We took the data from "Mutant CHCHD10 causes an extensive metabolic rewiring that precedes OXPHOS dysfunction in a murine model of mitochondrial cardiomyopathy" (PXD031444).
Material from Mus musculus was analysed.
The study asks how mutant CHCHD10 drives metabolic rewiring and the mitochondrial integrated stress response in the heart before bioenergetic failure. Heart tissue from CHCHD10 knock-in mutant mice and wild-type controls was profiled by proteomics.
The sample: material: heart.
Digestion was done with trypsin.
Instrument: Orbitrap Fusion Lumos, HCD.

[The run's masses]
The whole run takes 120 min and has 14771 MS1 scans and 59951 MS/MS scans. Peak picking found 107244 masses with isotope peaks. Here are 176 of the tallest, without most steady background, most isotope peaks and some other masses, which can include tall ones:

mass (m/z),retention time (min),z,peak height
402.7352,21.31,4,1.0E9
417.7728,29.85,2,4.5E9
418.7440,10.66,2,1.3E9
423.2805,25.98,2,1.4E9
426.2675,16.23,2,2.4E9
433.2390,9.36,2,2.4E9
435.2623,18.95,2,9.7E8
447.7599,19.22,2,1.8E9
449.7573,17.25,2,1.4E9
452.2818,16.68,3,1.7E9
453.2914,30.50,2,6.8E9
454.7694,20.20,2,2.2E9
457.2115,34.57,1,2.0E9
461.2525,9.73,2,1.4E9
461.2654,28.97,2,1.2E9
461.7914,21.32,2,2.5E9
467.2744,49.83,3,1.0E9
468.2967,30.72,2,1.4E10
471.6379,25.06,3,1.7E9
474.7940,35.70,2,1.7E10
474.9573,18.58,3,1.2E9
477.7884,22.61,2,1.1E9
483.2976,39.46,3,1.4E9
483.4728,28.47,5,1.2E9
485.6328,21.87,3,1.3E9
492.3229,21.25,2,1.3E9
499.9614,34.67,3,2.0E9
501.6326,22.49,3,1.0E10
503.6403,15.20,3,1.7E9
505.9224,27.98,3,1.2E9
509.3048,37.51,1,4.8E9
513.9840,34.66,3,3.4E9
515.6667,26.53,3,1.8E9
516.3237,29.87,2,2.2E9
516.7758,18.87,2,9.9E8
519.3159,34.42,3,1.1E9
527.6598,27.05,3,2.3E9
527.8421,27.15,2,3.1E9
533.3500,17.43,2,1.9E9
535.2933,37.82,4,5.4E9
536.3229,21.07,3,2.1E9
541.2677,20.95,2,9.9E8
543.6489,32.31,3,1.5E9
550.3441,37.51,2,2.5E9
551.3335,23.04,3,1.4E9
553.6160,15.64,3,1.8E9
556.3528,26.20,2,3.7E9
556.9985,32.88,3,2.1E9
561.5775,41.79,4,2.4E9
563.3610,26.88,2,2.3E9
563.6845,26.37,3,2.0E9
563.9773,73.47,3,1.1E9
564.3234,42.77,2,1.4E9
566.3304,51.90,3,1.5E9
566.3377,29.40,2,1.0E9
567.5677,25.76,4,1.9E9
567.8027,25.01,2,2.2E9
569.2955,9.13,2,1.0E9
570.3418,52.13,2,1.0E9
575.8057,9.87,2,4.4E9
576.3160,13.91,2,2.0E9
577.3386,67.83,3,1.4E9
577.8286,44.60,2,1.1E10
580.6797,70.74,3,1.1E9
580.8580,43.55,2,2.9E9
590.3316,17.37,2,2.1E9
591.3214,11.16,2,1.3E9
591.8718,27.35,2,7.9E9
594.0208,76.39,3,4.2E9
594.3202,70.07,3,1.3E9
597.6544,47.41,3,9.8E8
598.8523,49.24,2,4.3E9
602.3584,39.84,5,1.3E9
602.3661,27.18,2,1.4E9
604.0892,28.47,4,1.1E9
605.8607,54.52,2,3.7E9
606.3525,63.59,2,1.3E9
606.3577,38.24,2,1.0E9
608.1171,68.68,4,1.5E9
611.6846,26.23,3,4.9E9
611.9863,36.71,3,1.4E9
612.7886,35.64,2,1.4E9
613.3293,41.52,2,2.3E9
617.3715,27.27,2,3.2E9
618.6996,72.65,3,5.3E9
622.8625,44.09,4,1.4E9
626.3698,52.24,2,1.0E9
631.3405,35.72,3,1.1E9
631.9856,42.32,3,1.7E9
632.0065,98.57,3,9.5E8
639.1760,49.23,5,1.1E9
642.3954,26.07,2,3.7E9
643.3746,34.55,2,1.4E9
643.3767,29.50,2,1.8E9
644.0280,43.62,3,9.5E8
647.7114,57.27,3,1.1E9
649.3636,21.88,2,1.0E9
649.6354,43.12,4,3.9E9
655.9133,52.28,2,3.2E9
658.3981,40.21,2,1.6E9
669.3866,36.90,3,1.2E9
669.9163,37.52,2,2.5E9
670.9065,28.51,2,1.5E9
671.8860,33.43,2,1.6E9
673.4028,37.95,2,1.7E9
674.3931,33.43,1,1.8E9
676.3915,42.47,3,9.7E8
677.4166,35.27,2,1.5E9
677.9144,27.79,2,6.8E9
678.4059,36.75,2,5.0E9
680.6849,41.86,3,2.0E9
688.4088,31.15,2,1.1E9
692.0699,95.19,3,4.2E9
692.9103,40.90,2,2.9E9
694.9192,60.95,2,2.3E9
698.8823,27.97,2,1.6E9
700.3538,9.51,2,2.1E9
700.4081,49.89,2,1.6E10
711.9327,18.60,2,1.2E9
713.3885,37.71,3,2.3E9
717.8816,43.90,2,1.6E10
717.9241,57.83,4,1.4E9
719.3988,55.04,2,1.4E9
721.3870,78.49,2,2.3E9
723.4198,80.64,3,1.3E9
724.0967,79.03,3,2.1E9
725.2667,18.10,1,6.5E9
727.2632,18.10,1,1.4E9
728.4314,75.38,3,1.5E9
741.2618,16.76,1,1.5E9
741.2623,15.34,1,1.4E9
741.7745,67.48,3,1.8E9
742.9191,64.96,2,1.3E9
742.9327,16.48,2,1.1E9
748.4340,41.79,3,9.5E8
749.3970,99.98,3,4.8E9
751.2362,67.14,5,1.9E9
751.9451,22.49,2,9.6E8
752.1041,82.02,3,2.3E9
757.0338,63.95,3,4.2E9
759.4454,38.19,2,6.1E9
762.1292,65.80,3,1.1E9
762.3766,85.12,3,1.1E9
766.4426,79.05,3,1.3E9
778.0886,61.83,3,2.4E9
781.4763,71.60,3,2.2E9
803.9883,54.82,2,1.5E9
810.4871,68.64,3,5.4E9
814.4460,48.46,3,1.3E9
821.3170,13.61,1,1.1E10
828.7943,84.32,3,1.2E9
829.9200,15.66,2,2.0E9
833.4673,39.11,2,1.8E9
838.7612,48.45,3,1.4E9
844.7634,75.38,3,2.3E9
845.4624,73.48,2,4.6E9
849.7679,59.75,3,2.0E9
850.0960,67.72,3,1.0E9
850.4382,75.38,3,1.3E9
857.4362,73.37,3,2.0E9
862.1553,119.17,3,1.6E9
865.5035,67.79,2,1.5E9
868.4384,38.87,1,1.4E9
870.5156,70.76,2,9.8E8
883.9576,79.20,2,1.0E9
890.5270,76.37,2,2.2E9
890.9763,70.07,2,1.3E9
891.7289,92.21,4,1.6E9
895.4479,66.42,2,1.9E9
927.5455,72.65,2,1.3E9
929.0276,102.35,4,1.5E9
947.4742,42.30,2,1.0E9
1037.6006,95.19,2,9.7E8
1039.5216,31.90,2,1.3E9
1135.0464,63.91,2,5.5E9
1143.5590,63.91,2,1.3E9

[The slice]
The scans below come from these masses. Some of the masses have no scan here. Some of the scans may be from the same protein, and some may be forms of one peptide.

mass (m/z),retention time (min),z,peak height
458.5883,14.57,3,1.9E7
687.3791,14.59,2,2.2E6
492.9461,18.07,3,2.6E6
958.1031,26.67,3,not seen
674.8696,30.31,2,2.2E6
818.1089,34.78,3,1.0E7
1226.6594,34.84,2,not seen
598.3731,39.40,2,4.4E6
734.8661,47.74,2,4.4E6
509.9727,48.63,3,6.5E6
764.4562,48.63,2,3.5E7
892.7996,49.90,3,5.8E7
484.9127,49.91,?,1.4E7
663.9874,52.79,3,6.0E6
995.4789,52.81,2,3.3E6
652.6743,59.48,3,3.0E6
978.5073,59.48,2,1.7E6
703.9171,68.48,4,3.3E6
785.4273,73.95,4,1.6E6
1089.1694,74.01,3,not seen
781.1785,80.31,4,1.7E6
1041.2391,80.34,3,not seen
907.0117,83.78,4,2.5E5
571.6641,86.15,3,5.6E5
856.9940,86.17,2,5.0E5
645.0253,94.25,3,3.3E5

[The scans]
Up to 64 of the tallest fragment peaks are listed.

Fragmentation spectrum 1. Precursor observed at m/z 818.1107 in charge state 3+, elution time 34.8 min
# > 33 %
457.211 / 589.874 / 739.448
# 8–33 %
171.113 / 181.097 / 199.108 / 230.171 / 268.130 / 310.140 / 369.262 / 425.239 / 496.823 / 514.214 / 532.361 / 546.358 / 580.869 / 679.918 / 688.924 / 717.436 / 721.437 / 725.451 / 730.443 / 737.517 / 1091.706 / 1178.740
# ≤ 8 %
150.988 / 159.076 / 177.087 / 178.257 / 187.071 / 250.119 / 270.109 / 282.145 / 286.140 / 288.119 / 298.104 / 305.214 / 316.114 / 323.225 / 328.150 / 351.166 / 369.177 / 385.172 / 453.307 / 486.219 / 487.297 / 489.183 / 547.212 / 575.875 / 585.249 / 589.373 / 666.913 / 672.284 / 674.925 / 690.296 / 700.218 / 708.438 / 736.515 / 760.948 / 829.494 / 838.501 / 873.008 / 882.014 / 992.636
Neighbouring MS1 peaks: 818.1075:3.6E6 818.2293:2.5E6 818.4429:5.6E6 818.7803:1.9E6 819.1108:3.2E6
Candidate sequences:
- (tmtpro)-K(tmtpro)PASVSPTTPTSPTEGEAS (confidence 99%)
Source protein: Cytoplasmic dynein 1 light intermediate chain 1 (Dync1li1, Q8R1Q8)
Peak assignments: {"177.087": "y2", "690.296": "y7", "737.517": "b1", "369.262": "b1++", "453.307": "b3++", "992.636": "b4", "496.823": "b4++", "1091.706": "b5", "546.358": "b5++", "1178.740": "b6", "589.874": "b6++", "688.924": "b8++", "739.448": "b9++", "838.501": "b11++", "882.014": "b12++", "159.076": "y2-H2O", "288.119": "y3-H2O", "672.284": "y7-H2O", "580.869": "b6-H2O++", "679.918": "b8-H2O++", "730.443": "b9-H2O++", "829.494": "b11-H2O++", "873.008": "b12-H2O++", "171.113": "internal-PT-CO", "181.097": "internal-PT-H2O", "187.071": "internal-EG", "199.108": "internal-PT", "268.130": "internal-SPT-H2O", "286.140": "internal-SPT", "298.104": "internal-EGE-H2O", "310.140": "internal-PTE-H2O", "316.114": "internal-EGE", "328.150": "internal-PTE", "385.172": "internal-PTEG", "514.214": "internal-PTEGE", "585.249": "internal-PTEGEA", "305.214": "whole tag"}

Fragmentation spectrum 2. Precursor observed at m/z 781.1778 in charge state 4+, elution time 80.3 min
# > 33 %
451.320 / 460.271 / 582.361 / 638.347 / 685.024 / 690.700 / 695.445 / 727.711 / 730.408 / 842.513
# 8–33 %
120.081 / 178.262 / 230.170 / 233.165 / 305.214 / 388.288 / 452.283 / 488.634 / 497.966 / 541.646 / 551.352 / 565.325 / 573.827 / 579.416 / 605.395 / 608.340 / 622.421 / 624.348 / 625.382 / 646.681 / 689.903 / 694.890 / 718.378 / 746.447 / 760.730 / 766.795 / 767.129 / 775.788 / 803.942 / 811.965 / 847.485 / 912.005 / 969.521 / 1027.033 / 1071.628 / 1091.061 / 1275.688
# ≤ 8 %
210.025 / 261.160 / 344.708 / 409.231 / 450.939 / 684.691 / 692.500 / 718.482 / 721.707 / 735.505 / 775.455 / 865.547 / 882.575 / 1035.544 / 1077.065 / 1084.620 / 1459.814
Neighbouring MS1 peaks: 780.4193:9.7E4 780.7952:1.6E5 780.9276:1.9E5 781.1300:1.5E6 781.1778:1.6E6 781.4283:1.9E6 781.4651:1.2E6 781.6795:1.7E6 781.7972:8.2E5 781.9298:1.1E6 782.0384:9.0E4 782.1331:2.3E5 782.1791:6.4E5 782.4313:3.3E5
Candidate sequences:
- (tmtpro)-FVHEK(tmtpro)EIMAEDDQVFLMK(tmtpro) (confidence 99%)
Source protein: Cytoplasmic dynein 1 light intermediate chain 1 (Dync1li1, Q8R1Q8)
Peak assignments: {"451.320": "y1", "582.361": "y2", "695.445": "y3", "842.513": "y4", "452.283": "b1", "551.352": "b2", "344.708": "b3++", "409.231": "b4++", "625.382": "b5++", "689.903": "b6++", "460.271": "b6+++", "746.447": "b7++", "497.966": "b7+++", "811.965": "b8++", "541.646": "b8+++", "847.485": "b9++", "565.325": "b9+++", "912.005": "b10++", "608.340": "b10+++", "969.521": "b11++", "646.681": "b11+++", "1027.033": "b12++", "685.024": "b12+++", "1091.061": "b13++", "727.711": "b13+++", "760.730": "b14+++", "233.165": "internal-FL-CO", "261.160": "internal-FL", "120.081": "immonium F", "305.214": "whole tag"}

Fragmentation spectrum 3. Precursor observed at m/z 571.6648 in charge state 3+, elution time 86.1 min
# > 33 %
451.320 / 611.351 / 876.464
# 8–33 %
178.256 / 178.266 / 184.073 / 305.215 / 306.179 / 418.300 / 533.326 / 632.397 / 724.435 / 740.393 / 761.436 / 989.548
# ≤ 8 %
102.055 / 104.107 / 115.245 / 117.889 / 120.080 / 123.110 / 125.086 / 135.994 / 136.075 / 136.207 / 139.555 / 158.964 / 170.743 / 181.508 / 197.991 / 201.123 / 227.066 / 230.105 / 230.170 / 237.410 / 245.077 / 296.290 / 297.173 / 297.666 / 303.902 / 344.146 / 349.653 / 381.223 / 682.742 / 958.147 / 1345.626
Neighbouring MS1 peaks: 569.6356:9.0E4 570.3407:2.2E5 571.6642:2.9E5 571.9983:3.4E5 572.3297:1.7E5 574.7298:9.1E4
Candidate sequences:
- (tmtpro)-IDVEDILC(cam)K(tmtpro) (confidence 99%)
Source protein: TBC1 domain family member 15 (Tbc1d15, Q9CXF4)
Peak assignments: {"451.320": "y1", "611.351": "y2", "306.179": "y2++", "724.435": "y3", "418.300": "b1", "533.326": "b2", "632.397": "b3", "761.436": "b4", "876.464": "b5", "989.548": "b6", "297.666": "y2-NH3++", "227.066": "internal-ED-H2O", "245.077": "internal-ED", "344.146": "internal-DVE", "102.055": "immonium E", "305.215": "whole tag"}

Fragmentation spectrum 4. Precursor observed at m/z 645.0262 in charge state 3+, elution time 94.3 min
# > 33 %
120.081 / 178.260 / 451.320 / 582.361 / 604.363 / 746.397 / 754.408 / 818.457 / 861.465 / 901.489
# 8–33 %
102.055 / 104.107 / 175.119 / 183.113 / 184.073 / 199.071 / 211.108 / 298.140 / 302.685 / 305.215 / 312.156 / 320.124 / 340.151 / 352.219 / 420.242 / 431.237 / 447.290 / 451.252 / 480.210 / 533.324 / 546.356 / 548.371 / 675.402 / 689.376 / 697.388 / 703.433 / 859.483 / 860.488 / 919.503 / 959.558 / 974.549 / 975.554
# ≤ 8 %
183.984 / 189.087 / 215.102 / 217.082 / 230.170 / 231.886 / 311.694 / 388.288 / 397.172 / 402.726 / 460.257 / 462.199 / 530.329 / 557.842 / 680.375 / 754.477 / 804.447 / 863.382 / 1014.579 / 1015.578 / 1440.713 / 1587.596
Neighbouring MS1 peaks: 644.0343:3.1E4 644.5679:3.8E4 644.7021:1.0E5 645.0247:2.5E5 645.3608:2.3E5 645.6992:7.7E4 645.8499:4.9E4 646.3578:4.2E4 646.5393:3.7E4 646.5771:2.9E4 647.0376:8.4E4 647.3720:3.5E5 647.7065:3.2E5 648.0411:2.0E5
Candidate sequences:
- (tmtpro)-DIAVDTLFGDMK(tmtpro) (confidence 99%)
Source protein: Nuclear prelamin A recognition factor (Narf, Q9CYQ7)
Peak assignments: {"451.320": "y1", "582.361": "y2", "697.388": "y3", "754.408": "y4", "420.242": "b1", "533.324": "b2", "604.363": "b3", "703.433": "b4", "818.457": "b5", "919.503": "b6", "189.087": "internal-DT-CO", "199.071": "internal-DT-H2O", "215.102": "internal-VD", "217.082": "internal-DT", "320.124": "internal-FGD", "120.081": "immonium F", "305.215": "whole tag"}

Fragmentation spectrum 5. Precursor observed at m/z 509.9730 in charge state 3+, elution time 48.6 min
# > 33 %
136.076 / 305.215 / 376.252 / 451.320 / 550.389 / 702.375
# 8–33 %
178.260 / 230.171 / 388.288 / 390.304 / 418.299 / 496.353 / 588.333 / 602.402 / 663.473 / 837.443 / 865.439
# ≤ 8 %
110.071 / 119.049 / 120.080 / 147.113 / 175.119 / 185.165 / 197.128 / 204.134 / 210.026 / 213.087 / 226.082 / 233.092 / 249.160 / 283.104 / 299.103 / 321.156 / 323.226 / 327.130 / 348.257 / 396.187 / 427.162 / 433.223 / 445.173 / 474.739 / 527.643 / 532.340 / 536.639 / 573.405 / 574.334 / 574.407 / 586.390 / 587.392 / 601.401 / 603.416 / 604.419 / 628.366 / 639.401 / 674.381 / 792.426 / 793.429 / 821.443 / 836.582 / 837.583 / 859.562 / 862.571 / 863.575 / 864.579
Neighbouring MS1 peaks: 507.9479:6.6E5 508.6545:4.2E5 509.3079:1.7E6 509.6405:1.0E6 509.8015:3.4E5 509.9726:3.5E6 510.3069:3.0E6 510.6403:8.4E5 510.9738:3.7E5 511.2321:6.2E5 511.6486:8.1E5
Candidate sequences:
- (tmtpro)-APDNYIVK(tmtpro) (confidence 99%)
Source protein: ATP-dependent RNA helicase DDX1 (Ddx1, Q91VR5)
Peak assignments: {"451.320": "y1", "550.389": "y2", "663.473": "y3", "376.252": "b1", "588.333": "b3", "702.375": "b4", "865.439": "b5", "348.257": "a1", "674.381": "a4", "837.443": "a5", "213.087": "internal-PD", "327.130": "internal-PDN", "136.076": "immonium Y", "305.215": "whole tag"}

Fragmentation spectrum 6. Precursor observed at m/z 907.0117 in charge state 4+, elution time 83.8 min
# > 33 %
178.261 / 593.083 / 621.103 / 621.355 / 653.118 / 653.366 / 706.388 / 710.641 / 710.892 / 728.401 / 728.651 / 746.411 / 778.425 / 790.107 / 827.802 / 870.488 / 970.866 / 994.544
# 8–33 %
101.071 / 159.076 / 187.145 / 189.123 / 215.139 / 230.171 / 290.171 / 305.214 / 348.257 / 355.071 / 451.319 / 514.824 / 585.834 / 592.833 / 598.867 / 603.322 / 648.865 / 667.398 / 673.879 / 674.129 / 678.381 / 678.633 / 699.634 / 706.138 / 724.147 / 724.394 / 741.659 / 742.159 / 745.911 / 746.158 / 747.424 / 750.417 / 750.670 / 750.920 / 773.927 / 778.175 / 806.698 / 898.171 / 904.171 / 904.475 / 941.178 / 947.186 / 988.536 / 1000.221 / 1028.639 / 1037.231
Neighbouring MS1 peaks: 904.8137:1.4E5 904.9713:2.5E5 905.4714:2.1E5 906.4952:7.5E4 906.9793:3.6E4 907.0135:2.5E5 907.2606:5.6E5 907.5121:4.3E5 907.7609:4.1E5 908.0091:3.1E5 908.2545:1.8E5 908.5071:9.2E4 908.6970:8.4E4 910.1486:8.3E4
Candidate sequences:
- (tmtpro)-AK(tmtpro)GYPAHTEEDK(tmtpro)QIQTEAAQLLTGL (confidence 99%)
Source protein: Regulator of microtubule dynamics protein 1 (Rmdn1, Q9DCV4)
Peak assignments: {"189.123": "y2", "290.171": "y3", "1028.639": "b4", "514.824": "b4++", "598.867": "b6++", "667.398": "b7++", "904.475": "b11++", "603.322": "b11+++", "747.424": "b12+++", "790.107": "b13+++", "827.802": "b14+++", "870.488": "b15+++", "904.171": "b16+++", "947.186": "b17+++", "970.866": "b18+++", "994.544": "b19+++", "1037.231": "b20+++", "773.927": "b9-NH3++", "348.257": "a1", "101.071": "immonium Q", "305.214": "whole tag"}

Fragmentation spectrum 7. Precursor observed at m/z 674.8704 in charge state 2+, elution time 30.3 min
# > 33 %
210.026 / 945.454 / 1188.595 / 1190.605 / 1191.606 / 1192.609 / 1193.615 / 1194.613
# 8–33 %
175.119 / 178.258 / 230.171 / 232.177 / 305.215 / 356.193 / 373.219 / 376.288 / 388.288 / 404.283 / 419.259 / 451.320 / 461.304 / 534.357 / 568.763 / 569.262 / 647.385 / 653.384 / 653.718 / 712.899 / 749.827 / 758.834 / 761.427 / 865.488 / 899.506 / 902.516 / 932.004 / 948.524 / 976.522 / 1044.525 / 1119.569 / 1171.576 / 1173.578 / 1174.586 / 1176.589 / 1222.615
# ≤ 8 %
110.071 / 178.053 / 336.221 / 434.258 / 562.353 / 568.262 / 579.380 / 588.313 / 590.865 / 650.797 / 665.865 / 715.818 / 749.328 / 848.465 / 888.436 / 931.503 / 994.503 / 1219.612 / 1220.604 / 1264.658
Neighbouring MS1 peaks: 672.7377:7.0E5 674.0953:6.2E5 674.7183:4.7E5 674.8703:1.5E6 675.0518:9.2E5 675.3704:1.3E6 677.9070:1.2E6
Candidate sequences:
- (tmtpro)-VGWNSQPTR (confidence 99%)
Source protein: Isobutyryl-CoA dehydrogenase, mitochondrial (Acad8, Q9D7B6)
Peak assignments: {"175.119": "y1", "373.219": "y3", "588.313": "y5", "888.436": "y7", "945.454": "y8", "404.283": "b1", "461.304": "b2", "647.385": "b3", "761.427": "b4", "848.465": "b5", "976.522": "b6", "356.193": "y3-NH3", "376.288": "a1", "948.524": "a6", "665.865": "p-H2O++", "305.215": "whole tag"}

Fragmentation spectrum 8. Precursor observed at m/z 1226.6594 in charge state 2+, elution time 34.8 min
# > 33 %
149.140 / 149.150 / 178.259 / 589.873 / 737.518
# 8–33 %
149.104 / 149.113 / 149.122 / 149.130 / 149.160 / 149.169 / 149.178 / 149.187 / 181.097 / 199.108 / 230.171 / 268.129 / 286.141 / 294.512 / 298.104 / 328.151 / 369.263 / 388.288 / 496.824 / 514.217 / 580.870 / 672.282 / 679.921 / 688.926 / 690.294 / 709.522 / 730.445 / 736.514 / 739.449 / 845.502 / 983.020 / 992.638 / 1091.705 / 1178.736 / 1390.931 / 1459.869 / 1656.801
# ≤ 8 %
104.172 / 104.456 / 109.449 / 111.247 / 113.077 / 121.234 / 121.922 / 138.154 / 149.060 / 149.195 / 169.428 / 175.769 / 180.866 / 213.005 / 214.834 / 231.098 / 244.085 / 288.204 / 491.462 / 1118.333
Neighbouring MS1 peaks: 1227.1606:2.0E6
Same neutral mass as scan 1, at another charge and at about the same time. The peaks in common include that scan's b1, b4, b5, b6, b9++ and y7.
Candidate sequences:
- (tmtpro)-K(tmtpro)PASVSPTTPTSPTEGEAS (confidence 90%)
Source protein: Cytoplasmic dynein 1 light intermediate chain 1 (Dync1li1, Q8R1Q8)
Peak assignments: {"690.294": "y7", "737.518": "b1", "992.638": "b4", "1091.705": "b5", "1178.736": "b6", "739.449": "b9++", "672.282": "y7-H2O", "1459.869": "b9-H2O", "730.445": "b9-H2O++", "709.522": "a1", "268.129": "internal-SPT-H2O", "286.141": "internal-SPT", "328.151": "internal-PTE", "514.217": "internal-PTEGE"}

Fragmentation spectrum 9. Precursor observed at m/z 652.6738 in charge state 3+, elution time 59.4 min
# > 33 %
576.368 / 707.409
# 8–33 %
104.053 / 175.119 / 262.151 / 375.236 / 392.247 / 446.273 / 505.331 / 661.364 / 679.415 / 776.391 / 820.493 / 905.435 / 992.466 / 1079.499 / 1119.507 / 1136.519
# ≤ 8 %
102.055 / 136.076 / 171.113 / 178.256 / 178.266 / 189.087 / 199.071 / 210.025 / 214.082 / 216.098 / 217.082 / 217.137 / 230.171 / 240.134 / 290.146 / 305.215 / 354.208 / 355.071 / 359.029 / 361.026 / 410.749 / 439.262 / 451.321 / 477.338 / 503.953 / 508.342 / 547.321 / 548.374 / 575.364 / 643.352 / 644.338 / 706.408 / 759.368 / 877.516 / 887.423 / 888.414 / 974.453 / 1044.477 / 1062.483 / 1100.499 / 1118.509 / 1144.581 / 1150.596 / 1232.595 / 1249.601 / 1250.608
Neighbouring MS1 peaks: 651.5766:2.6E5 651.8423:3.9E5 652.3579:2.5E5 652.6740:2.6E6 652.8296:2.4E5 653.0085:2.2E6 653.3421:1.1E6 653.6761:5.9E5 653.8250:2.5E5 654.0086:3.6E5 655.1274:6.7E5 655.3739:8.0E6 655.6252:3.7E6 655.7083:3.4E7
Candidate sequences:
- (tmtpro)-SLAMLGSSEDNTALSR (confidence 99%)
Source protein: Sorting nexin-1 (Snx1, Q9WV80)
Peak assignments: {"175.119": "y1", "262.151": "y2", "375.236": "y3", "446.273": "y4", "547.321": "y5", "661.364": "y6", "776.391": "y7", "905.435": "y8", "992.466": "y9", "1079.499": "y10", "1136.519": "y11", "1249.601": "y12", "392.247": "b1", "505.331": "b2", "576.368": "b3", "707.409": "b4", "820.493": "b5", "877.516": "b6", "643.352": "y6-H2O", "644.338": "y6-NH3", "759.368": "y7-NH3", "887.423": "y8-H2O", "888.414": "y8-NH3", "974.453": "y9-H2O", "1118.509": "y11-H2O", "477.338": "a2", "548.374": "a3", "679.415": "a4", "171.113": "internal-LG", "189.087": "internal-SE-CO", "199.071": "internal-SE-H2O", "216.098": "internal-NT", "217.082": "internal-SE", "102.055": "immonium E", "104.053": "immonium M", "305.215": "whole tag", "1119.507": "y11-H2O 13C", "1250.608": "y12 13C"}

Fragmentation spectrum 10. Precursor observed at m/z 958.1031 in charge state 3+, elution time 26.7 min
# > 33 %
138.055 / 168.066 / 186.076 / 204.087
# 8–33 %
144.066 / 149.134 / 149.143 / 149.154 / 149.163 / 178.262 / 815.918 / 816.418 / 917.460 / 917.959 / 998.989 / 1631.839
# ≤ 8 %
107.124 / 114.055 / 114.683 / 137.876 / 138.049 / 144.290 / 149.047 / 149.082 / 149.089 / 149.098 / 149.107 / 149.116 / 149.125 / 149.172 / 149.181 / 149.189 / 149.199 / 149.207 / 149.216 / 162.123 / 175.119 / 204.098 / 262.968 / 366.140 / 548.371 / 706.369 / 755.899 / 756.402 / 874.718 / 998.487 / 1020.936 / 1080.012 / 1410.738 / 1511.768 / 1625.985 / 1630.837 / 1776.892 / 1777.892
Candidate sequences: unassigned

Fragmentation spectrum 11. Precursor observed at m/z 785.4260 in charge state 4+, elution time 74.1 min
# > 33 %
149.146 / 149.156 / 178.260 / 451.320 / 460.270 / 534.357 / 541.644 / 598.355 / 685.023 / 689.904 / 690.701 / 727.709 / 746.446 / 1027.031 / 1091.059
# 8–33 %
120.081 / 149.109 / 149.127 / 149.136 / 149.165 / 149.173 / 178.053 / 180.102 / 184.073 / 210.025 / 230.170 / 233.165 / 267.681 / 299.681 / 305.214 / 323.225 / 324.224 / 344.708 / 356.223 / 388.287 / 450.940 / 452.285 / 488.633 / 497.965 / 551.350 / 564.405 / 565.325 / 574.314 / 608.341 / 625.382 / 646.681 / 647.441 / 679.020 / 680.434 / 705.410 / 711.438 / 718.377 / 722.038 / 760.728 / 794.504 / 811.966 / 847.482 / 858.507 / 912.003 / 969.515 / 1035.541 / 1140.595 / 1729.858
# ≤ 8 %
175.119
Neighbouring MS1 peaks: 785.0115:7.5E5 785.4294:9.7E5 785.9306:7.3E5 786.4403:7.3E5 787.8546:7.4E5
Candidate sequences:
- (tmtpro)-FVHEK(tmtpro)EIMAEDDQVFLM(ox)K(tmtpro) selected as M+1 (confidence 99%)
Source protein: Cytoplasmic dynein 1 light intermediate chain 1 (Dync1li1, Q8R1Q8)
Peak assignments: {"451.320": "y1", "598.355": "y2", "299.681": "y2++", "711.438": "y3", "356.223": "y3++", "858.507": "y4", "452.285": "b1", "551.350": "b2", "344.708": "b3++", "625.382": "b5++", "689.904": "b6++", "460.270": "b6+++", "746.446": "b7++", "497.965": "b7+++", "811.966": "b8++", "541.644": "b8+++", "847.482": "b9++", "565.325": "b9+++", "912.003": "b10++", "608.341": "b10+++", "969.515": "b11++", "646.681": "b11+++", "1027.031": "b12++", "685.023": "b12+++", "1091.059": "b13++", "727.709": "b13+++", "1140.595": "b14++", "760.728": "b14+++", "534.357": "y2-CH4SO", "267.681": "y2-CH4SO++", "647.441": "y3-CH4SO", "324.224": "y3-CH4SO++", "794.504": "y4-CH4SO", "120.081": "immonium F", "305.214": "whole tag"}

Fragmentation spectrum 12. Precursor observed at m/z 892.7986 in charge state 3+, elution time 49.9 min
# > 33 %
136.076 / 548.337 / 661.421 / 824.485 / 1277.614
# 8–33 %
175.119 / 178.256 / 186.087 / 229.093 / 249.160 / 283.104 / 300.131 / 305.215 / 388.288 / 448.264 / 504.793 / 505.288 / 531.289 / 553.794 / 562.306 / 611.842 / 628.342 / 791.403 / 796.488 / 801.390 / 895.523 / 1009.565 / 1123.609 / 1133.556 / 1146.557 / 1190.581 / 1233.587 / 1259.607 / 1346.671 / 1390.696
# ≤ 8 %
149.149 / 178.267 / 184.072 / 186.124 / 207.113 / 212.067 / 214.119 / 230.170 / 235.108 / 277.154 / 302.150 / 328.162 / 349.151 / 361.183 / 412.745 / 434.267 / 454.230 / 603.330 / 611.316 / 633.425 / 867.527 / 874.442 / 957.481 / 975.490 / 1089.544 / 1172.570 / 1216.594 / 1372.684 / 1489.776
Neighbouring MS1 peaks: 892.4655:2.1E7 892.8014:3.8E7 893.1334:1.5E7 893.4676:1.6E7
Candidate sequences: unknown

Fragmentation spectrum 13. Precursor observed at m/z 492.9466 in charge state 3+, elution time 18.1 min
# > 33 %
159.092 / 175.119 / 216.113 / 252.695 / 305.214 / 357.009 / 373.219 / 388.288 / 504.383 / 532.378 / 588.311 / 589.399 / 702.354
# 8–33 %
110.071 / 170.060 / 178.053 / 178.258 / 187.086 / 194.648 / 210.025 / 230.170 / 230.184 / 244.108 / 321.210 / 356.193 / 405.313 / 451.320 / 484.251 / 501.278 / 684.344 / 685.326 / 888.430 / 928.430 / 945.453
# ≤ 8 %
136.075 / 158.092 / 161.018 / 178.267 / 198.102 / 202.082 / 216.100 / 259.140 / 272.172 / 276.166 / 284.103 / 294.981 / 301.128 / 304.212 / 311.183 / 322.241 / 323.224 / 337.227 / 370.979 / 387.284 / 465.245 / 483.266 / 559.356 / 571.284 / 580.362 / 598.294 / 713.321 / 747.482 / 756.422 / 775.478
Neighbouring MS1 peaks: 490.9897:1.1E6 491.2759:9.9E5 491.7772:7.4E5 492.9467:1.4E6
Relative to scan 7, this peptide measures about 128.09 Da heavier. The peaks in common include that scan's y1, y3, y5, y7 and y8. Moved by the same mass: that scan's b1 to 532.378 (b2 here), b2 to 589.399 (b3 here), b3 to 775.478 (b4 here).
Candidate sequences:
- K(tmtpro)VGWNSQPTR (confidence 85%)
- (tmtpro)-KVGWNSQPTR (confidence 10%)
Positional isomers that this scan does not fully resolve.
Source protein: Isobutyryl-CoA dehydrogenase, mitochondrial (Acad8, Q9D7B6)
Peak assignments under the best match: {"175.119": "y1", "276.166": "y2", "373.219": "y3", "501.278": "y4", "588.311": "y5", "702.354": "y6", "888.430": "y7", "945.453": "y8", "532.378": "b2", "589.399": "b3", "775.478": "b4", "158.092": "y1-NH3", "259.140": "y2-NH3", "356.193": "y3-NH3", "483.266": "y4-H2O", "484.251": "y4-NH3", "571.284": "y5-NH3", "684.344": "y6-H2O", "685.326": "y6-NH3", "928.430": "y8-NH3", "405.313": "a1", "504.383": "a2", "747.482": "a4", "202.082": "internal-NS", "216.100": "internal-SQ", "216.113": "internal-GW-CO", "244.108": "internal-GW", "301.128": "internal-WN", "159.092": "immonium W", "305.214": "whole tag"}

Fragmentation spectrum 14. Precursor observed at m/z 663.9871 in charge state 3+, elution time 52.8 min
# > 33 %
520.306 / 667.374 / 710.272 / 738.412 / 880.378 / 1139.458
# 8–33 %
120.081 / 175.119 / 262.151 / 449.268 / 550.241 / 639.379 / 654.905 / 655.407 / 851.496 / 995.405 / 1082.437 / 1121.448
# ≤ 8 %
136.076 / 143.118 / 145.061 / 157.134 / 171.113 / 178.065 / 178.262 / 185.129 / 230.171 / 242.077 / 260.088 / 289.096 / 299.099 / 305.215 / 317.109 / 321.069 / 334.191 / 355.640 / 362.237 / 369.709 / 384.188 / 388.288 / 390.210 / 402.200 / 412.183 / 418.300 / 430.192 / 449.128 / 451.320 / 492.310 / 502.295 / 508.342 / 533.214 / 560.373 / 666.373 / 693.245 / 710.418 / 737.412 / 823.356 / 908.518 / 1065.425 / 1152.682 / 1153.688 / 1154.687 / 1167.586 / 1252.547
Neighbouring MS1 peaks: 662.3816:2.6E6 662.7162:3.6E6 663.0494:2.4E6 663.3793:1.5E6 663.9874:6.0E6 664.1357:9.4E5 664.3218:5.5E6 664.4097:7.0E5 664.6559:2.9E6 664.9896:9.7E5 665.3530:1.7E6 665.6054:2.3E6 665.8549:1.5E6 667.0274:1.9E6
Candidate sequences:
- (tmtpro)-GSAFAIGSDGLC(cam)C(cam)QSR (confidence 99%)
Source protein: ATP-dependent RNA helicase DDX1 (Ddx1, Q91VR5)
Peak assignments: {"175.119": "y1", "262.151": "y2", "390.210": "y3", "550.241": "y4", "710.272": "y5", "355.640": "y5++", "823.356": "y6", "412.183": "y6++", "880.378": "y7", "995.405": "y8", "1082.437": "y9", "1139.458": "y10", "1252.547": "y11", "362.237": "b1", "449.268": "b2", "520.306": "b3", "667.374": "b4", "738.412": "b5", "851.496": "b6", "908.518": "b7", "533.214": "y4-NH3", "693.245": "y5-NH3", "1121.448": "y10-H2O", "502.295": "b3-H2O", "492.310": "a3", "639.379": "a4", "710.418": "a5", "143.118": "internal-IG-CO", "145.061": "internal-GS", "157.134": "internal-AI-CO", "171.113": "internal-IG", "185.129": "internal-AI", "242.077": "internal-GSD-H2O", "260.088": "internal-GSD", "289.096": "internal-C(cam)Q", "317.109": "internal-GSDG", "321.069": "internal-C(cam)C(cam)", "449.128": "internal-C(cam)C(cam)Q", "120.081": "immonium F", "305.215": "whole tag"}

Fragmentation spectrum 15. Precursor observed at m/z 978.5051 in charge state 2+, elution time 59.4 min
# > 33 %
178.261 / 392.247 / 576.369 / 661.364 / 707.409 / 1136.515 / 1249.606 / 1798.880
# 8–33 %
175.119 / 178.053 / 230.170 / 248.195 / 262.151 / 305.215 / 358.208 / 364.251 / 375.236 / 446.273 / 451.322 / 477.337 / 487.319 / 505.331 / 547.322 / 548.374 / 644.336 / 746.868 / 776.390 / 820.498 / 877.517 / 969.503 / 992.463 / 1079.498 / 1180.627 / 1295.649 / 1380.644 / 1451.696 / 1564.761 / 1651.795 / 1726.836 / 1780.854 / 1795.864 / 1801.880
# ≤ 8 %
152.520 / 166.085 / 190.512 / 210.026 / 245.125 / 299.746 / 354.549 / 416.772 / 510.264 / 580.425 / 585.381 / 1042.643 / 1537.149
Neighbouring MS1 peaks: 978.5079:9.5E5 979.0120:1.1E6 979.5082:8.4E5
Same neutral mass as scan 9, in a different charge state and at about the same time. Recurring here: that scan's y4, y5, y6, y7, y9, y10, y11 and y12.
Candidate sequences:
- (tmtpro)-SLAMLGSSEDNTALSR (confidence 99%)
Source protein: Sorting nexin-1 (Snx1, Q9WV80)
Peak assignments: {"175.119": "y1", "262.151": "y2", "375.236": "y3", "446.273": "y4", "547.322": "y5", "661.364": "y6", "776.390": "y7", "992.463": "y9", "1079.498": "y10", "1136.515": "y11", "1249.606": "y12", "1380.644": "y13", "1564.761": "y15", "392.247": "b1", "505.331": "b2", "576.369": "b3", "707.409": "b4", "820.498": "b5", "877.517": "b6", "1180.627": "b9", "1295.649": "b10", "245.125": "y2-NH3", "358.208": "y3-NH3", "644.336": "y6-NH3", "487.319": "b2-H2O", "364.251": "a1", "477.337": "a2", "548.374": "a3", "969.503": "p-H2O++", "305.215": "whole tag"}

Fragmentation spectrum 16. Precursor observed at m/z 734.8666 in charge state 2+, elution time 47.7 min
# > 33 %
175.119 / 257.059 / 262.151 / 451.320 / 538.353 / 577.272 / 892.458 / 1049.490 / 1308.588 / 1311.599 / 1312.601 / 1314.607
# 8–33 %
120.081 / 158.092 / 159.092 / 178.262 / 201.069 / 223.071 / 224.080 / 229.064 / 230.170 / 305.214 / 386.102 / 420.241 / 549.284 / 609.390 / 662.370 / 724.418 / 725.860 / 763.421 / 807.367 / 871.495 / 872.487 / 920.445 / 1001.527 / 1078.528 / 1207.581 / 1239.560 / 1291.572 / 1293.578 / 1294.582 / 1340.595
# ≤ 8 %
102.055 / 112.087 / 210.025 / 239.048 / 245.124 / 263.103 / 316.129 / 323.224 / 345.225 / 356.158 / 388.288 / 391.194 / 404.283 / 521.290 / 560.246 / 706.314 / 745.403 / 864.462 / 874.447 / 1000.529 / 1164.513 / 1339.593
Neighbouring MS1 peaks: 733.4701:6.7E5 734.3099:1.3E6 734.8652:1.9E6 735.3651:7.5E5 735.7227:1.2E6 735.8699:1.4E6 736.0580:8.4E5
Candidate sequences:
- (tmtpro)-DEITEWESR (confidence 99%)
Source protein: Sorting nexin-1 (Snx1, Q9WV80)
Peak assignments: {"175.119": "y1", "262.151": "y2", "391.194": "y3", "577.272": "y4", "706.314": "y5", "807.367": "y6", "920.445": "y7", "1049.490": "y8", "420.241": "b1", "549.284": "b2", "662.370": "b3", "763.421": "b4", "892.458": "b5", "1078.528": "b6", "1207.581": "b7", "158.092": "y1-NH3", "245.124": "y2-NH3", "560.246": "y4-NH3", "745.403": "b4-H2O", "874.447": "b5-H2O", "521.290": "a2", "864.462": "a5", "725.860": "p-H2O++", "102.055": "immonium E", "112.087": "immonium R-NH3", "159.092": "immonium W", "305.214": "whole tag"}

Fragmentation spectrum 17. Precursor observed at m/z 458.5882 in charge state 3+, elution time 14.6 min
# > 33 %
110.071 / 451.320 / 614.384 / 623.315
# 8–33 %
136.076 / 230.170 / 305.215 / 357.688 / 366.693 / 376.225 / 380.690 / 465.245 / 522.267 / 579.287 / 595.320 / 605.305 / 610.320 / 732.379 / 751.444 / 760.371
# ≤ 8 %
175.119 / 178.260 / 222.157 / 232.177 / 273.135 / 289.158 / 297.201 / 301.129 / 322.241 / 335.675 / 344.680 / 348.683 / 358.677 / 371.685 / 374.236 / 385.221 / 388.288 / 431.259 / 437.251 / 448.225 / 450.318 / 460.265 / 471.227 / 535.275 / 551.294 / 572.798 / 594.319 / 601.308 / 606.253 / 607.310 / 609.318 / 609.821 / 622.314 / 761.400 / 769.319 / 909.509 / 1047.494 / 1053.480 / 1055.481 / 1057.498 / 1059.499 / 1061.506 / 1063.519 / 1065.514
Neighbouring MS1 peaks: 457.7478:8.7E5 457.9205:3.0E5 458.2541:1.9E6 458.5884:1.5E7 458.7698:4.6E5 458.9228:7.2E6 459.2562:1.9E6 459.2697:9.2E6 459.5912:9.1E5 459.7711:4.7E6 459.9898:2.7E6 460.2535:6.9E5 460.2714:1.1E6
Candidate sequences:
- (tmtpro)-C(cam)GGWSAK(tmtpro) (confidence 90%)
Source protein: Fibrocystin-L (Pkhd1l1, Q80ZA4)
Peak assignments: {"451.320": "y1", "909.509": "y6", "465.245": "b1", "522.267": "b2", "579.287": "b3", "437.251": "a1", "551.294": "a3", "305.215": "whole tag"}

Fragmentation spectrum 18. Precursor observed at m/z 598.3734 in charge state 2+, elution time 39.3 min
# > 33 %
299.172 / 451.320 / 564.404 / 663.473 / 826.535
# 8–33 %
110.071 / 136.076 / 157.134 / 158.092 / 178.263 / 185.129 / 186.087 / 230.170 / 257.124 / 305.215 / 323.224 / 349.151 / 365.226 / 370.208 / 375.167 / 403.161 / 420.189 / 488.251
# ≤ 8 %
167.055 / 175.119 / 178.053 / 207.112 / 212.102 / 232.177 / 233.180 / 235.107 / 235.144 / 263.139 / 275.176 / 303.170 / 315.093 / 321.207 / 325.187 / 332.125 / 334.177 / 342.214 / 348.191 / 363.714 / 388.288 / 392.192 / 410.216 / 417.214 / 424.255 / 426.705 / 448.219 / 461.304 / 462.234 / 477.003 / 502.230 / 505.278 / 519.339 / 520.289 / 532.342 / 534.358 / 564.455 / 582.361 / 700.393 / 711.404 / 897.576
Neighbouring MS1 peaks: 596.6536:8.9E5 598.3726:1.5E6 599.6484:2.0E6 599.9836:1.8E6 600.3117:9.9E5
Candidate sequences:
- IANAYVIK(tmtpro) (confidence 99%)
Source protein: Regulator of microtubule dynamics protein 1 (Rmdn1, Q9DCV4)
Peak assignments: {"451.320": "y1", "564.404": "y2", "663.473": "y3", "826.535": "y4", "897.576": "y5", "185.129": "b2", "299.172": "b3", "370.208": "b4", "157.134": "a2", "342.214": "a4", "158.092": "internal-AN-CO", "186.087": "internal-AN", "207.112": "internal-AY-CO", "235.107": "internal-AY", "235.144": "internal-YV-CO", "257.124": "internal-ANA", "263.139": "internal-YV", "334.177": "internal-AYV", "349.151": "internal-NAY", "420.189": "internal-ANAY", "448.219": "internal-NAYV", "136.076": "immonium Y", "305.215": "whole tag"}

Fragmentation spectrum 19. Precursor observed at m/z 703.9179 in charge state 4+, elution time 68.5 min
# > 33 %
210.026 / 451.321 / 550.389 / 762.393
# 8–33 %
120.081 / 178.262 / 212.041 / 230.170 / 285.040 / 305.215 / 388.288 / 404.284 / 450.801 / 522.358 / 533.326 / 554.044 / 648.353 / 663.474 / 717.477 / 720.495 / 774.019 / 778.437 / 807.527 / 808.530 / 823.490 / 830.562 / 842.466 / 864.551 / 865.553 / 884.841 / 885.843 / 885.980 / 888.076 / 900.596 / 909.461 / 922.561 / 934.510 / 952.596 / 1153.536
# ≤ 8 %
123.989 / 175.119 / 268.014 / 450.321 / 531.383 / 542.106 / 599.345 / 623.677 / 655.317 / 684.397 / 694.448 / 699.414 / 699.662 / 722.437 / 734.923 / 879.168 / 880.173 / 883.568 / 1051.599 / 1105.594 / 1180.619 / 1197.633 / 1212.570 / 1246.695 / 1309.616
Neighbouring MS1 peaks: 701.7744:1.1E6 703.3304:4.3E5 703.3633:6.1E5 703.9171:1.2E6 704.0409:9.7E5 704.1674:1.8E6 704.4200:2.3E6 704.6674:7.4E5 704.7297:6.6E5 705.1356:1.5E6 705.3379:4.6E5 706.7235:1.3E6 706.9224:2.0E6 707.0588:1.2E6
Candidate sequences:
- (tmtpro)-VEDNFEDIITK(tmtpro)PPVRK(tmtpro) (confidence 98%)
Source protein: Cytoplasmic dynein 1 light intermediate chain 1 (Dync1li1, Q8R1Q8)
Peak assignments: {"451.321": "y1", "900.596": "y5", "450.801": "y5++", "717.477": "y7++", "774.019": "y8++", "830.562": "y9++", "554.044": "y9+++", "888.076": "y10++", "952.596": "y11++", "722.437": "y13+++", "404.284": "b1", "533.326": "b2", "648.353": "b3", "762.393": "b4", "909.461": "b5", "1153.536": "b7", "883.568": "y5-NH3", "699.414": "p-H2O++++", "699.662": "p-NH3++++", "120.081": "immonium F", "305.215": "whole tag"}

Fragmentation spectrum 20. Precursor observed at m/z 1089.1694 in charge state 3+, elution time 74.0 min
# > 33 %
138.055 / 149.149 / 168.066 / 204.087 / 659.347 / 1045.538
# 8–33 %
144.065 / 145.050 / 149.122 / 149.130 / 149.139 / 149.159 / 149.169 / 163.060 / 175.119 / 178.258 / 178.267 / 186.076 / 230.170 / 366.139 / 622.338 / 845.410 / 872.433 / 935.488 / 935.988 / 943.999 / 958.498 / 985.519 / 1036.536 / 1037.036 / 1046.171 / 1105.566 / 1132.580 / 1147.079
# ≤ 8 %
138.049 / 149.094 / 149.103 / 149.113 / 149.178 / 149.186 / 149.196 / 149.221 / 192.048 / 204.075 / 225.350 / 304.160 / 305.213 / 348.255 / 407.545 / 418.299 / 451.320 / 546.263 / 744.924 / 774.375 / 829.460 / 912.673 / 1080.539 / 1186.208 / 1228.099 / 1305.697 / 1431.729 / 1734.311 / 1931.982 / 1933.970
Candidate sequences:
- (tmtpro)-NYSIFLADINQER with an N-glycan of about 1379 Da, composition not settled (confidence 90%)
Source protein: Palmitoyl-protein thioesterase 1 (Ppt1, O88531)
Peak assignments: {"175.119": "y1", "304.160": "y2", "546.263": "y4", "659.347": "y5", "774.375": "y6", "845.410": "y7", "958.498": "y8", "1105.566": "y9", "138.055": "oxonium HexNAc fragment", "144.065": "oxonium HexNAc fragment", "168.066": "oxonium HexNAc-2H2O", "186.076": "oxonium HexNAc-H2O", "204.087": "oxonium HexNAc", "366.139": "oxonium HexHexNAc", "943.999": "Y0++", "1045.538": "Y1++", "1147.079": "Y2++", "1228.099": "Y3++", "305.213": "whole tag"}

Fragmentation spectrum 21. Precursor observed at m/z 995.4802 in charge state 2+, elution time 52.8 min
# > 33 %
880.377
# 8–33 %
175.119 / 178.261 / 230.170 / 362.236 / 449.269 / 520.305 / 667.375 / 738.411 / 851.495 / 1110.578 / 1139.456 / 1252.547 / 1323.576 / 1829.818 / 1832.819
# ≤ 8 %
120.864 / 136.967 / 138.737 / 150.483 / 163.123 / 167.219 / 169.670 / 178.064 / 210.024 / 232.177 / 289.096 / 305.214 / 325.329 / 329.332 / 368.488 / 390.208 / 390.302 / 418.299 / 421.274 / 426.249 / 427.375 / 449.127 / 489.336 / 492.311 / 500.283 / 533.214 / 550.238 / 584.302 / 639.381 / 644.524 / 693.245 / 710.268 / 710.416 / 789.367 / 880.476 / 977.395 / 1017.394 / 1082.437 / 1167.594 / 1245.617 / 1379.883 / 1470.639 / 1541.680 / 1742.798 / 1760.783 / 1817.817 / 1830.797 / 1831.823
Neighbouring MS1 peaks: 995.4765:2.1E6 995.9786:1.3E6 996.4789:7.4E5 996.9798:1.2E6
Same neutral mass as scan 14, in a different charge state and at about the same time. Recurring here: that scan's y1, y3, y4, y5, y7, y9, y10 and y11.
Candidate sequences:
- (tmtpro)-GSAFAIGSDGLC(cam)C(cam)QSR (confidence 99%)
Source protein: ATP-dependent RNA helicase DDX1 (Ddx1, Q91VR5)
Peak assignments: {"175.119": "y1", "390.208": "y3", "550.238": "y4", "710.268": "y5", "880.377": "y7", "1082.437": "y9", "1139.456": "y10", "1252.547": "y11", "1323.576": "y12", "1470.639": "y13", "1541.680": "y14", "362.236": "b1", "449.269": "b2", "520.305": "b3", "667.375": "b4", "738.411": "b5", "851.495": "b6", "1110.578": "b9", "1167.594": "b10", "533.214": "y4-NH3", "693.245": "y5-NH3", "977.395": "y8-H2O", "421.274": "a2", "492.311": "a3", "639.381": "a4", "710.416": "a5", "289.096": "internal-C(cam)Q", "449.127": "internal-C(cam)C(cam)Q", "305.214": "whole tag"}

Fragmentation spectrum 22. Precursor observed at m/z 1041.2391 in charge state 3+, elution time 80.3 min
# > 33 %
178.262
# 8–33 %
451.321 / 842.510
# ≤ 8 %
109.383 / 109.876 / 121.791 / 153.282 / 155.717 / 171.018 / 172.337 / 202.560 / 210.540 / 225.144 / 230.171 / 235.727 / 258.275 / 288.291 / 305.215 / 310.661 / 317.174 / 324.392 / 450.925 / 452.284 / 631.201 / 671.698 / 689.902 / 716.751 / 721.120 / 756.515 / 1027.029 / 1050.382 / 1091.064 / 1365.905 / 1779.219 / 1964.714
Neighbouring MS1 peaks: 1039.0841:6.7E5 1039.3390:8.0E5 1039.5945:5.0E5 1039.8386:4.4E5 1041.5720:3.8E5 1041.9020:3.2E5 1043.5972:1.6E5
Same neutral mass as scan 2, in a different charge state and at about the same time. Shared peaks include that scan's b1, b6++, b12++, b13++, y1 and y4.
Candidate sequences:
- (tmtpro)-FVHEK(tmtpro)EIMAEDDQVFLMK(tmtpro) (confidence 90%)
Source protein: Cytoplasmic dynein 1 light intermediate chain 1 (Dync1li1, Q8R1Q8)
Peak assignments: {"451.321": "y1", "842.510": "y4", "452.284": "b1", "689.902": "b6++", "1027.029": "b12++", "1091.064": "b13++", "305.215": "whole tag"}

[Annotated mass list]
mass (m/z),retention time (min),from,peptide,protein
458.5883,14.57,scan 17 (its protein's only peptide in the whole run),(tmtpro)-C(cam)GGWSAK(tmtpro),Pkhd1l1 (rests on one peptide)
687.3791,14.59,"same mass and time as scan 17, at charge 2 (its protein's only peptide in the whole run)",(tmtpro)-C(cam)GGWSAK(tmtpro),Pkhd1l1 (rests on one peptide)
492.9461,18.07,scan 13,K(tmtpro)VGWNSQPTR (site uncertain),Acad8
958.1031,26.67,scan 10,unknown,-
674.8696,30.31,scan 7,(tmtpro)-VGWNSQPTR,Acad8
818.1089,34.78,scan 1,(tmtpro)-K(tmtpro)PASVSPTTPTSPTEGEAS,Dync1li1
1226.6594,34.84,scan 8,(tmtpro)-K(tmtpro)PASVSPTTPTSPTEGEAS,Dync1li1
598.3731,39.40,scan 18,IANAYVIK(tmtpro),Rmdn1
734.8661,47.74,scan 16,(tmtpro)-DEITEWESR,Snx1
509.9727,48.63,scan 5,(tmtpro)-APDNYIVK(tmtpro),Ddx1
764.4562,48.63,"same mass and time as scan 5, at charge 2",(tmtpro)-APDNYIVK(tmtpro),Ddx1
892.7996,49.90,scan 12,unknown,-
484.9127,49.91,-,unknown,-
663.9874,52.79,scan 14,(tmtpro)-GSAFAIGSDGLC(cam)C(cam)QSR,Ddx1
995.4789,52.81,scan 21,(tmtpro)-GSAFAIGSDGLC(cam)C(cam)QSR,Ddx1
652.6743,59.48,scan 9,(tmtpro)-SLAMLGSSEDNTALSR,Snx1
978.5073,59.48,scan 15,(tmtpro)-SLAMLGSSEDNTALSR,Snx1
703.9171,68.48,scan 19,(tmtpro)-VEDNFEDIITK(tmtpro)PPVRK(tmtpro),Dync1li1
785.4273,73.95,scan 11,(tmtpro)-FVHEK(tmtpro)EIMAEDDQVFLM(ox)K(tmtpro) selected as M+1,Dync1li1
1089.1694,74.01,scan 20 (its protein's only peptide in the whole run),"(tmtpro)-NYSIFLADINQER with an N-glycan of about 1379 Da, composition not settled",Ppt1 (rests on one peptide)
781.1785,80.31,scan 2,(tmtpro)-FVHEK(tmtpro)EIMAEDDQVFLMK(tmtpro),Dync1li1
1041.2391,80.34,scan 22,(tmtpro)-FVHEK(tmtpro)EIMAEDDQVFLMK(tmtpro),Dync1li1
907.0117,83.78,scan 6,(tmtpro)-AK(tmtpro)GYPAHTEEDK(tmtpro)QIQTEAAQLLTGL,Rmdn1
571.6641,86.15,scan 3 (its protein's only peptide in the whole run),(tmtpro)-IDVEDILC(cam)K(tmtpro),Tbc1d15 (rests on one peptide)
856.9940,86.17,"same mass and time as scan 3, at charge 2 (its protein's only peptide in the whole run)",(tmtpro)-IDVEDILC(cam)K(tmtpro),Tbc1d15 (rests on one peptide)
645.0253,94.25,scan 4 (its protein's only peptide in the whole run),(tmtpro)-DIAVDTLFGDMK(tmtpro),Narf (rests on one peptide)

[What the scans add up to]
- Scans 1, 2, 8, 11, 19 and 22: 3 peptides of Cytoplasmic dynein 1 light intermediate chain 1 (Dync1li1, Q8R1Q8). These scans cover residues 345-378 and 505-523 of its 523 residues.
- Scans 5, 14 and 21: 2 peptides of ATP-dependent RNA helicase DDX1 (Ddx1, Q91VR5). These scans cover residues 99-114 and 261-268 of its 740 residues.
- Scans 6 and 18: 2 peptides of Regulator of microtubule dynamics protein 1 (Rmdn1, Q9DCV4). These scans cover residues 179-186 and 281-305 of its 305 residues.
- Scans 7 and 13: 2 peptides of Isobutyryl-CoA dehydrogenase, mitochondrial (Acad8, Q9D7B6). These scans cover residues 233-242 of its 413 residues.
- Scans 9, 15 and 16: 2 peptides of Sorting nexin-1 (Snx1, Q9WV80). These scans cover residues 350-365 and 451-459 of its 522 residues.